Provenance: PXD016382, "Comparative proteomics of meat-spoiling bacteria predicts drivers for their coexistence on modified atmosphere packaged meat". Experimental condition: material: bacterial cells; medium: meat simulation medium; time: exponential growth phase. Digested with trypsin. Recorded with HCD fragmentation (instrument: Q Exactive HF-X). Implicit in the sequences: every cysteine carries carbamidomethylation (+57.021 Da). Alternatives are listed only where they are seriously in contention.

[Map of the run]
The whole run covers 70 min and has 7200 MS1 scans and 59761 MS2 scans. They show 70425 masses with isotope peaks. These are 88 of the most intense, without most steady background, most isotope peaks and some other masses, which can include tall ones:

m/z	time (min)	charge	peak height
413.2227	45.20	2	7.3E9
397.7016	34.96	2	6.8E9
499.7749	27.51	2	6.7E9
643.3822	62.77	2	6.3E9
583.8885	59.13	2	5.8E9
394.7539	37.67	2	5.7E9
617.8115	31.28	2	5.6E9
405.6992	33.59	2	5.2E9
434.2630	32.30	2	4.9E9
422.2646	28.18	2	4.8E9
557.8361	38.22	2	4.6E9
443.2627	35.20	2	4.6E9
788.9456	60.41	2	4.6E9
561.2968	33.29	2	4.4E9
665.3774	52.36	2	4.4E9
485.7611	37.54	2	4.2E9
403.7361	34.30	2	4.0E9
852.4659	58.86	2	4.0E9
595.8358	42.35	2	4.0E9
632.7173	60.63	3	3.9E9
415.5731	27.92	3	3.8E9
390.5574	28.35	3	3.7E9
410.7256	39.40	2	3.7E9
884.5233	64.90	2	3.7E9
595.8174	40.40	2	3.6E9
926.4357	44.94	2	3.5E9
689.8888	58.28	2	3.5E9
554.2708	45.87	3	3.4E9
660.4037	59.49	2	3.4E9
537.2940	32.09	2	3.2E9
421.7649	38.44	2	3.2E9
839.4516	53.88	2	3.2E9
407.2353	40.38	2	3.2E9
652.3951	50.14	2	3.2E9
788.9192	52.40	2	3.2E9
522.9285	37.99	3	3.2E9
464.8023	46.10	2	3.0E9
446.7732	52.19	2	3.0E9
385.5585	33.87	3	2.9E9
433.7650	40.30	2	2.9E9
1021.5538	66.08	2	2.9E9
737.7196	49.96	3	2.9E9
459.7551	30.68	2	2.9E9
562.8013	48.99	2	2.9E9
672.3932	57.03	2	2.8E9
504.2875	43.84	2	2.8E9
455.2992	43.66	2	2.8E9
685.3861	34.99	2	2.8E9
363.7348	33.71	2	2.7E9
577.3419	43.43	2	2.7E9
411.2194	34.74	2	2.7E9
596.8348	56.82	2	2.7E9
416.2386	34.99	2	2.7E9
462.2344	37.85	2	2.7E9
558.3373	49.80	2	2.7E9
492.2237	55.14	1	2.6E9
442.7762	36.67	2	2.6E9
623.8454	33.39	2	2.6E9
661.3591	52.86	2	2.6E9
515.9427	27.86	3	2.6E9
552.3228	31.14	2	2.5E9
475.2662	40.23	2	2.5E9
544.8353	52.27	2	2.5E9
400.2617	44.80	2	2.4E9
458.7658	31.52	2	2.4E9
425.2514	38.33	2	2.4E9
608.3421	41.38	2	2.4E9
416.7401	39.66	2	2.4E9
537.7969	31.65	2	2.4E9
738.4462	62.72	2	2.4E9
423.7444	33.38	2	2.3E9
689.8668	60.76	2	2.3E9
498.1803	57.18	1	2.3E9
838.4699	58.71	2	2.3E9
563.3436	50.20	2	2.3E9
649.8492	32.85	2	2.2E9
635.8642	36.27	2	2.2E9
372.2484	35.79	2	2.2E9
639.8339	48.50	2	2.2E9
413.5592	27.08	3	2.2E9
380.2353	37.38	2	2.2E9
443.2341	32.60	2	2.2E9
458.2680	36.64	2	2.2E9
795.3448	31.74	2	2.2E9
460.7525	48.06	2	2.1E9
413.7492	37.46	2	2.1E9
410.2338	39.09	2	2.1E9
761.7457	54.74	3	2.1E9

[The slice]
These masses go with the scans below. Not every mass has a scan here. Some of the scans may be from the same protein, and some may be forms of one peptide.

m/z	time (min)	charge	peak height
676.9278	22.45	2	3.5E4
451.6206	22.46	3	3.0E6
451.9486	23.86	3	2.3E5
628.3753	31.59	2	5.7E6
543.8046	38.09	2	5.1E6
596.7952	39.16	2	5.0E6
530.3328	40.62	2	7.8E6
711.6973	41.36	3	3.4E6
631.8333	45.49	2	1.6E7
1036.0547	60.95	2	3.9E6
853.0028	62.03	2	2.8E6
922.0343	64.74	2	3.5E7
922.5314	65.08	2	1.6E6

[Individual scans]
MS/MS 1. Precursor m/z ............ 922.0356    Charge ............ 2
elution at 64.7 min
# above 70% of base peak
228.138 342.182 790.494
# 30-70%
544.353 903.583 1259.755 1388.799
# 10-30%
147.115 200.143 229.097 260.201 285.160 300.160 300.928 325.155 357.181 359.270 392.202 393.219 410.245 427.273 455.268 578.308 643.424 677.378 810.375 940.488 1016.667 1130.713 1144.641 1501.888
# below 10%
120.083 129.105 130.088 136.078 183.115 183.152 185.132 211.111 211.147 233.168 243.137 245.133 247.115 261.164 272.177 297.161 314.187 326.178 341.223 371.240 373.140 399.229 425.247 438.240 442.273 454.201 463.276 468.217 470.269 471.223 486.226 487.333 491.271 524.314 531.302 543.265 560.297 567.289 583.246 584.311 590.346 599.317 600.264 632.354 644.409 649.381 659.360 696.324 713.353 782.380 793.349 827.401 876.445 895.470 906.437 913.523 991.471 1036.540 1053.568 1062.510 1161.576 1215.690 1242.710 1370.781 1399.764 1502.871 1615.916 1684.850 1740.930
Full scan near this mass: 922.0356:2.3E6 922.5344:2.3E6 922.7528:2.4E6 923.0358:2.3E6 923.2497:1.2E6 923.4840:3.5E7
Putative peptide: INNIEENLIFVGQVLK (near certain, 99%)
Ion assignments: {"120.083": "imm(F)", "129.105": "y1-H2O", "130.088": "y1-NH3", "147.115": "y1", "200.143": "a2", "211.111": "b2-NH3", "228.138": "b2", "229.097": "int(NN)", "233.168": "int(IF-CO)", "243.137": "int(IE)", "260.201": "y2", "261.164": "int(IF)", "285.160": "int(VGQ)", "314.187": "a3", "325.155": "b3-NH3", "341.223": "int(NLI)", "342.182": "b3", "357.181": "int(NIE)", "359.270": "y3", "373.140": "int(EEN)", "427.273": "a4", "438.240": "b4-NH3", "455.268": "b4", "470.269": "int(ENLI)", "486.226": "int(NIEE)", "487.333": "y4", "544.353": "y5", "567.289": "b5-NH3", "584.311": "b5", "643.424": "y6", "696.324": "b6-NH3", "713.353": "b6", "790.494": "y7", "810.375": "b7-NH3", "827.401": "b7", "903.583": "y8", "913.523": "parent-NH3++", "940.488": "b8", "1016.667": "y9", "1036.540": "b9-NH3", "1053.568": "b9", "1130.713": "y10", "1259.755": "y11", "1370.781": "y12-H2O", "1388.799": "y12", "1501.888": "y13", "1615.916": "y14"}

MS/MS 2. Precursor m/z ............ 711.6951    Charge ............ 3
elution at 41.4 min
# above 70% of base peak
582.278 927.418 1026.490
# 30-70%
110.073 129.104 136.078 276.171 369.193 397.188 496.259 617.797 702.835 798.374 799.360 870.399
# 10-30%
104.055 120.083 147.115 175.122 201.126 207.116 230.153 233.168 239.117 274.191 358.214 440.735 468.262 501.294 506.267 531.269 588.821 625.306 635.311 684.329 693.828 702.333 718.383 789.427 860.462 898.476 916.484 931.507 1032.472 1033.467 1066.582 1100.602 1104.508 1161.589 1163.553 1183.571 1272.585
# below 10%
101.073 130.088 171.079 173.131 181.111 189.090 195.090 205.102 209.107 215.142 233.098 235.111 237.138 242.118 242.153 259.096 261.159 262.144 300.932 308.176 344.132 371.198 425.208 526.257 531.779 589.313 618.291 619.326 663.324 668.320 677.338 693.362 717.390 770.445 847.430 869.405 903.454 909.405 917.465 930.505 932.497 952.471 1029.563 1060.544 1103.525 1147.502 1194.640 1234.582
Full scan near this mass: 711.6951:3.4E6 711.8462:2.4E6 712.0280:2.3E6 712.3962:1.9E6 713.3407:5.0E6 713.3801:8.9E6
Putative peptide: VKQGDTLSSIAYAN[Deamidated]GTTYDK (very likely, 95%)
Ion assignments: {"101.073": "imm(Q)", "129.104": "y1-H2O", "130.088": "y1-NH3", "136.078": "imm(Y)", "147.115": "y1", "262.144": "y2", "425.208": "y3", "526.257": "y4", "684.329": "y6", "799.360": "y7", "870.399": "y8", "898.476": "b9-H2O", "916.484": "b9", "1029.563": "b10", "1033.467": "y9", "1100.602": "b11", "1104.508": "y10"}

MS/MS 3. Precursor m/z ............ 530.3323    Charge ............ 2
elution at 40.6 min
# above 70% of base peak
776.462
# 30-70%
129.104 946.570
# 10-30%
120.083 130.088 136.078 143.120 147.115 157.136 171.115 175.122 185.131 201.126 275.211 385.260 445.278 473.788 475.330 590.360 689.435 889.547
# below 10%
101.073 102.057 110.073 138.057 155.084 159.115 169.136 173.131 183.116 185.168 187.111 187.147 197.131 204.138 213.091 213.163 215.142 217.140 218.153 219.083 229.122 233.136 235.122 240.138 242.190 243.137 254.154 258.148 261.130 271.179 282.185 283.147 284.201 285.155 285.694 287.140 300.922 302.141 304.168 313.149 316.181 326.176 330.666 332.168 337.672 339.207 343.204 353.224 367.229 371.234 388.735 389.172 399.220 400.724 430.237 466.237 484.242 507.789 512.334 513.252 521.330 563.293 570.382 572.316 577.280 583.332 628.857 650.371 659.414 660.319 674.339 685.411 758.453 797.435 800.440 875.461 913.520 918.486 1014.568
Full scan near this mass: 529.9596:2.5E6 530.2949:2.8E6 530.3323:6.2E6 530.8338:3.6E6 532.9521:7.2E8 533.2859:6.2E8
Putative peptide: LGISVDSLKK (near certain, 99%)
Ion assignments: {"129.104": "y1-H2O", "130.088": "y1-NH3", "143.120": "a2", "147.115": "y1", "171.115": "b2", "240.138": "int(GIS-H2O)", "258.148": "int(GIS)", "275.211": "y2", "284.201": "b3", "302.141": "int(SVD)", "353.224": "b4-H2O", "371.234": "b4", "388.735": "y7++", "389.172": "int(SVDS)", "445.278": "y8++", "473.788": "y9++", "475.330": "y4", "521.330": "parent-H2O++", "590.360": "y5", "689.435": "y6", "758.453": "y7-H2O", "776.462": "y7", "889.547": "y8", "946.570": "y9"}

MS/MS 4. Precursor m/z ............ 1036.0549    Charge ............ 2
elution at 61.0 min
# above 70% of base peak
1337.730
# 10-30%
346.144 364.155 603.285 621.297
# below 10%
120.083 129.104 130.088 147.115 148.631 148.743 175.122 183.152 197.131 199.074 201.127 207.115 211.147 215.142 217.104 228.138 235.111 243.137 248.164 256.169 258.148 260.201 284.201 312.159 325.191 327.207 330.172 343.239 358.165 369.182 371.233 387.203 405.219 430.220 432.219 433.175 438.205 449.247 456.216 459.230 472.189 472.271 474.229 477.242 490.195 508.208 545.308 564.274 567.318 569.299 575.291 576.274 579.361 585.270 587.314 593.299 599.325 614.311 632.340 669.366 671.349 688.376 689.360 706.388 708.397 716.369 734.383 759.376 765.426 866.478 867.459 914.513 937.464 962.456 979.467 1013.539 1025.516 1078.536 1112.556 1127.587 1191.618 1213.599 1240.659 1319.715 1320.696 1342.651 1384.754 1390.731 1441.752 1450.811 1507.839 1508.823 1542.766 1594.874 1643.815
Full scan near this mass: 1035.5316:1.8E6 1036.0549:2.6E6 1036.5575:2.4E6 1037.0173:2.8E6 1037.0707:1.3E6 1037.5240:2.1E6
Putative peptide: FSEISGIPINFTGEGYVLK (near certain, 99%)
Ion assignments: {"120.083": "imm(F)", "129.104": "y1-H2O", "130.088": "y1-NH3", "147.115": "y1", "183.152": "int(IP-CO)", "201.127": "int(IS)", "207.115": "a2", "211.147": "int(IP)", "215.142": "int(EI-CO)", "228.138": "int(IN)", "235.111": "b2", "243.137": "int(EI)", "258.148": "int(ISG)", "260.201": "y2", "312.159": "int(SEI-H2O)", "325.191": "int(PIN)", "330.172": "int(SEI)", "346.144": "b3-H2O", "364.155": "b3", "371.233": "int(ISGI)", "449.247": "a4", "459.230": "b4-H2O", "477.242": "b4", "564.274": "b5", "579.361": "y5", "593.299": "a6", "603.285": "b6-H2O", "621.297": "b6", "669.366": "y12++", "706.388": "a7", "708.397": "y6", "716.369": "b7-H2O", "734.383": "b7", "765.426": "y7", "866.478": "y8", "1013.539": "y9", "1127.587": "y10", "1319.715": "y12-H2O", "1320.696": "y12-NH3", "1337.730": "y12", "1450.811": "y13", "1507.839": "y14", "1594.874": "y15"}

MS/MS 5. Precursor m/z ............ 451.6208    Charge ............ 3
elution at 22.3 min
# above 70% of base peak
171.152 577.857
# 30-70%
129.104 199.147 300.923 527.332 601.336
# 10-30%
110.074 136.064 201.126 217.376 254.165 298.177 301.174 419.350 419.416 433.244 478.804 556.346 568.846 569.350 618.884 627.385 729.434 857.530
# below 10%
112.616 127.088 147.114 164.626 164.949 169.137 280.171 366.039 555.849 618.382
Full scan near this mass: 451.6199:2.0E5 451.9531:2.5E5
Putative peptide: VVTPVKKPATNAK (near certain, 99%)
Ion assignments: {"129.104": "y1-H2O", "147.114": "y1", "171.152": "a2", "199.147": "b2", "201.126": "y2-NH3", "280.171": "int(VTP-H2O)", "298.177": "int(VTP)", "301.174": "y6++", "433.244": "y4", "478.804": "y9++", "527.332": "y10++", "568.846": "y11-H2O++", "569.350": "y11-NH3++", "577.857": "y11++", "601.336": "y6", "618.382": "y12-H2O++", "618.884": "y12-NH3++", "627.385": "y12++", "729.434": "y7", "857.530": "y8"}

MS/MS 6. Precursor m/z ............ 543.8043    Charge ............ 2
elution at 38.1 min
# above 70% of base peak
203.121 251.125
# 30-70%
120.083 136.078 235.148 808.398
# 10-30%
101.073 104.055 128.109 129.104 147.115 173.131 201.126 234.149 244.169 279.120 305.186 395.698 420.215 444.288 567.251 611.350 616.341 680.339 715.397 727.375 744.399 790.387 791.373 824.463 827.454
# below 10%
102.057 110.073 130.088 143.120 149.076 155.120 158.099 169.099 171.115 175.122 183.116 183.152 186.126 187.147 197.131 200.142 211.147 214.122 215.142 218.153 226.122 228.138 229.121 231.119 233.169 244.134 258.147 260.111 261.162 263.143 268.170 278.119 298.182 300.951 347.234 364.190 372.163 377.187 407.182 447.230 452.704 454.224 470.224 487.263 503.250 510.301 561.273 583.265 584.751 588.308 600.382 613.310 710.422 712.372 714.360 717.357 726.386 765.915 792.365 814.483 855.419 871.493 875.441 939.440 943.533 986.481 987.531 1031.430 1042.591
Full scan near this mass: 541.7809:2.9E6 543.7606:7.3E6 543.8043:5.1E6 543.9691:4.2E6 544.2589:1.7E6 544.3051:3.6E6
Putative peptide: TKM[Oxidation]VTYTVK (likely, 65%) or something else (long shot, 35%)
Ion assignments: {"104.055": "imm(M)", "129.104": "y1-H2O", "130.088": "y1-NH3", "136.078": "imm(Y)", "147.115": "y1", "347.234": "y3", "377.187": "b3", "510.301": "y4", "611.350": "y5", "710.422": "y6"}

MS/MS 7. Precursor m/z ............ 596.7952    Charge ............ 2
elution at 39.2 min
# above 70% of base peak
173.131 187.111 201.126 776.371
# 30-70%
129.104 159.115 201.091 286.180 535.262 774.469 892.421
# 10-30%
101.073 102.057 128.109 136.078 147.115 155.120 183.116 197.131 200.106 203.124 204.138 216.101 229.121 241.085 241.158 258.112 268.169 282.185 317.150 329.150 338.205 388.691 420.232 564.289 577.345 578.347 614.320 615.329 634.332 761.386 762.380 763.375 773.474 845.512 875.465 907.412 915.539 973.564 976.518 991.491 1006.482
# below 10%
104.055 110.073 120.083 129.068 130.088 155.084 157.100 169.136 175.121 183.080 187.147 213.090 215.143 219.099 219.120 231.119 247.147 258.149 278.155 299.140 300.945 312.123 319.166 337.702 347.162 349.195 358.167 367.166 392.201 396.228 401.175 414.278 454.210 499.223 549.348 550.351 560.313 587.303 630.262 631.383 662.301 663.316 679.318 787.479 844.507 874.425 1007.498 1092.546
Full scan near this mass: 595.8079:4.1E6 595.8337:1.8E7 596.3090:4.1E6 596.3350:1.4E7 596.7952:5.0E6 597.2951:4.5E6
Putative peptide: SVVMPDTANMK (near certain, 99%)
Ion assignments: {"104.055": "imm(M)", "129.104": "y1-H2O", "130.088": "y1-NH3", "147.115": "y1", "159.115": "a2", "187.111": "b2", "268.169": "b3-H2O", "278.155": "y2", "286.180": "b3", "388.691": "y7++", "392.201": "y3", "454.210": "y8++", "499.223": "int(PDTAN)", "564.289": "y5", "630.262": "int(PDTANM)", "679.318": "y6", "776.371": "y7", "907.412": "y8", "1006.482": "y9"}
Apparently also in the isolation window: KVSVYPVAQEA/2 at m/z 595.83, with y2 219.099, y3 347.162, b4 414.278, b5 577.345, y6 614.320, b8 844.507

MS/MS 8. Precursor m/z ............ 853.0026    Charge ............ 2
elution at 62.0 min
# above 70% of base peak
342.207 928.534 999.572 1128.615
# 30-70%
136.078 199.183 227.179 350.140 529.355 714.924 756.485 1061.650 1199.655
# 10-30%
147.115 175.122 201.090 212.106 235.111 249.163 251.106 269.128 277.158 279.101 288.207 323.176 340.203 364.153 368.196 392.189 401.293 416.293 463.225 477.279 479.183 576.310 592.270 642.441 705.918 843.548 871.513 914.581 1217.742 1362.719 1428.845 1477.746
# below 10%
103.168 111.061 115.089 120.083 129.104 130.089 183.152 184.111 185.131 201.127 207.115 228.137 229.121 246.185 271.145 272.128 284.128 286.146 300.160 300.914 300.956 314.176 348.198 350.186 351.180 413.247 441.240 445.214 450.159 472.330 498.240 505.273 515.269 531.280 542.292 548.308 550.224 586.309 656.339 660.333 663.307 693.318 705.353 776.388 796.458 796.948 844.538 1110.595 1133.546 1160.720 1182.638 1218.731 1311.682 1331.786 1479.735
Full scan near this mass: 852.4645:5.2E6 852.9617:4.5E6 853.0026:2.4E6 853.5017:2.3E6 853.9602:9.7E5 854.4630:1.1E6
Putative peptide: IYPNGVFASNLIGLVK (near certain, 99%)
Ion assignments: {"120.083": "imm(F)", "129.104": "y1-H2O", "130.089": "y1-NH3", "136.078": "imm(Y)", "147.115": "y1", "246.185": "y2", "249.163": "a2", "269.128": "int(PNG)", "271.145": "int(NGV)", "277.158": "b2", "368.196": "int(PNGV)", "416.293": "y4", "515.269": "int(PNGVF)", "586.309": "int(PNGVFA)", "705.918": "y14-H2O++", "714.924": "y14++", "796.458": "y15++", "843.548": "y8", "914.581": "y9", "1061.650": "y10", "1160.720": "y11", "1217.742": "y12", "1331.786": "y13", "1428.845": "y14"}
Apparently also in the isolation window: LLDYAEAGDNIGALLR/2 at m/z 852.46, with y1 175.122, b2 227.179, y2 288.207, b3 342.207, y3 401.293, y4 472.330, b4 505.273, y5 529.355, b5 576.310, y6 642.441, b6 705.353, y7 756.485, y8 871.513, y9 928.534, y10 999.572, y11 1128.615, y12 1199.655, y13 1362.719, y14 1477.746

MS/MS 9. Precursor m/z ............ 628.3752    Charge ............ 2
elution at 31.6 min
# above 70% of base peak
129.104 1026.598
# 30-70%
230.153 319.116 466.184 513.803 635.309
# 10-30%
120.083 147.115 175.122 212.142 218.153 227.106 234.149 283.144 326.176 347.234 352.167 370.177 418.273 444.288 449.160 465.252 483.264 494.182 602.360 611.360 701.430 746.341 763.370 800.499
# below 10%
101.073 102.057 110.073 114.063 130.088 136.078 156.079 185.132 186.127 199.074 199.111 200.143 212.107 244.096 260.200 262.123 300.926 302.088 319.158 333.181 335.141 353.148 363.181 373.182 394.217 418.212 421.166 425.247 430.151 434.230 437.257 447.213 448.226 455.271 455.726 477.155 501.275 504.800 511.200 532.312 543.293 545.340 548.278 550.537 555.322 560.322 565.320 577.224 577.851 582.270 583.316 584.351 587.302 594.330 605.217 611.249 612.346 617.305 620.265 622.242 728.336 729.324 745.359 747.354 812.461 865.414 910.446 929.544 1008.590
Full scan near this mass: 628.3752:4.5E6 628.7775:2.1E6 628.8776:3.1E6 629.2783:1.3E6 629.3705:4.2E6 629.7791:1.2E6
Putative peptide: TKPEVVGTPISK (near certain, 99%)
Ion assignments: {"102.057": "imm(E)", "129.104": "y1-H2O", "130.088": "y1-NH3", "147.115": "y1", "212.142": "b2-H2O", "230.153": "b2", "234.149": "y2", "326.176": "int(PEV)", "347.234": "y3", "425.247": "int(PEVV)", "444.288": "y4", "504.800": "y10-H2O++", "513.803": "y10++", "545.340": "y5", "555.322": "b5", "577.851": "y11++", "583.316": "int(PEVVGT)", "584.351": "y6-H2O", "602.360": "y6", "701.430": "y7", "800.499": "y8", "812.461": "b8", "929.544": "y9", "1008.590": "y10-H2O", "1026.598": "y10"}

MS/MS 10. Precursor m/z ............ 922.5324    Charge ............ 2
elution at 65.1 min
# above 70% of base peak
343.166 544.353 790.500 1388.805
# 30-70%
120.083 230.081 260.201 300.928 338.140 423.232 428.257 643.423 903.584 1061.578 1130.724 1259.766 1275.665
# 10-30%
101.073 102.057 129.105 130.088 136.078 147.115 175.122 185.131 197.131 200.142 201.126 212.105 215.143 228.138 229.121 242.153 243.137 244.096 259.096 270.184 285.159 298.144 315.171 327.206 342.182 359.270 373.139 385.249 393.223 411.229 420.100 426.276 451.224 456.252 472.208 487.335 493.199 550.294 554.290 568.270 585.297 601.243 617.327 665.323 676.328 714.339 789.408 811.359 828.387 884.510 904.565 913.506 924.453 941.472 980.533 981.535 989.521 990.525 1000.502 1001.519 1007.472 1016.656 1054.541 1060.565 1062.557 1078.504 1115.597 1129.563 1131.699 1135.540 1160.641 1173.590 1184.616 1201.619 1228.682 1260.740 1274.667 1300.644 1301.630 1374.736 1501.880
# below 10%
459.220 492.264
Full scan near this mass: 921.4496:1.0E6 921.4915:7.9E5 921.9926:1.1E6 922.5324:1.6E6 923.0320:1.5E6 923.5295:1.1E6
Against scan 1, the neutral mass is about 0.99 Da heavier. Shared peaks include that scan's y6, y7, y8, y9, y10, y11, y12 and y13. Moved by the same mass: scan 1's b3 to 343.166, b4 to 456.252, b5 to 585.297, b6 to 714.339, b7 to 828.387.
Putative peptide: IN[Deamidated]NIEENLIFVGQVLK (toss-up, 55%) or INN[Deamidated]IEENLIFVGQVLK (long shot, 35%)
The doubt is over which residue is modified.
Ion assignments under the best match: {"101.073": "imm(Q)", "102.057": "imm(E)", "120.083": "imm(F)", "129.105": "y1-H2O", "130.088": "y1-NH3", "147.115": "y1", "201.126": "a2", "229.121": "b2", "260.201": "y2", "285.159": "int(VGQ)", "315.171": "a3", "343.166": "b3", "359.270": "y3", "373.139": "int(EEN)", "428.257": "a4", "456.252": "b4", "472.208": "int(N[Deamidated]NIE)", "487.335": "y4", "544.353": "y5", "568.270": "b5-NH3", "585.297": "b5", "643.423": "y6", "714.339": "b6", "790.500": "y7", "811.359": "b7-NH3", "828.387": "b7", "903.584": "y8", "913.506": "parent-H2O++", "924.453": "b8-NH3", "941.472": "b8", "1016.656": "y9", "1054.541": "b9", "1130.724": "y10", "1184.616": "b10-NH3", "1201.619": "b10", "1259.766": "y11", "1388.805": "y12", "1501.880": "y13"}

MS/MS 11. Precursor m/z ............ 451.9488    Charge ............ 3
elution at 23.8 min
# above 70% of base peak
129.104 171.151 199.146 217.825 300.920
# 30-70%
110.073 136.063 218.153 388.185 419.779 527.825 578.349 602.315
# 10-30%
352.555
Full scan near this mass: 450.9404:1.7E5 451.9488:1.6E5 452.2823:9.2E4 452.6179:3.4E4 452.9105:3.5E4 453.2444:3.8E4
Relative to scan 5, the neutral mass is about 0.98 Da heavier. Shared peaks include scan 5's b2. Shifted by that mass, divided by the ion's charge: that scan's y10++ to 527.825, y11++ to 578.349.
Putative peptide: VVTPVKKPATN[Deamidated]AK (likely, 80%) or something else (long shot, 20%)
Ion assignments: {"129.104": "y1-H2O", "171.151": "a2", "199.146": "b2", "218.153": "y2", "527.825": "y10++", "578.349": "y11++"}

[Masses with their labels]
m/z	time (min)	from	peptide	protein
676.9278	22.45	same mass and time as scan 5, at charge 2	VVTPVKKPATNAK	Peptidoglycan hydrolase (A0A2X0QIA0)
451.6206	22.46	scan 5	VVTPVKKPATNAK	Peptidoglycan hydrolase (A0A2X0QIA0)
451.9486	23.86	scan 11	VVTPVKKPATN[Deamidated]AK (uncertain)	Peptidoglycan hydrolase (A0A2X0QIA0), if the peptide is right
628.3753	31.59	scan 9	TKPEVVGTPISK	Penicillin-binding protein (A0A1D2KPS3)
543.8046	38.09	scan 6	TKM[Oxidation]VTYTVK (uncertain)	Peptidoglycan hydrolase (A0A2X0QIA0), if the peptide is right
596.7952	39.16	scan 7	SVVMPDTANMK	Penicillin-binding protein (A0A1D2KPS3)
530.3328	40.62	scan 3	LGISVDSLKK	Peptidoglycan hydrolase (A0A2X0QIA0)
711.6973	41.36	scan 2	VKQGDTLSSIAYAN[Deamidated]GTTYDK	Peptidoglycan hydrolase (A0A2X0QIA0)
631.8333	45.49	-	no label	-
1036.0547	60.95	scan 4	FSEISGIPINFTGEGYVLK	Penicillin-binding protein (A0A1D2KPS3)
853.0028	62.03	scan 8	IYPNGVFASNLIGLVK	Penicillin-binding protein (A0A1D2KPS3)
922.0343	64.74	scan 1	INNIEENLIFVGQVLK	Peptidoglycan hydrolase (A0A2X0QIA0)
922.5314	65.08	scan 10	IN[Deamidated]NIEENLIFVGQVLK (site uncertain)	Peptidoglycan hydrolase (A0A2X0QIA0)

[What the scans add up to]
- Scans 1, 2, 3, 5 and 10: 4 peptides of Peptidoglycan hydrolase (BTBSAS_20194, A0A2X0QIA0). These scans cover residues 49-74, 373-392 and 418-430 of its 475 residues. Scans 6 and 11 may belong here too.
- Scans 4, 7, 8 and 9: 4 peptides of Penicillin-binding protein (BTBSAS_30099, A0A1D2KPS3). These scans cover residues 166-181, 468-479, 597-607 and 672-690 of its 749 residues.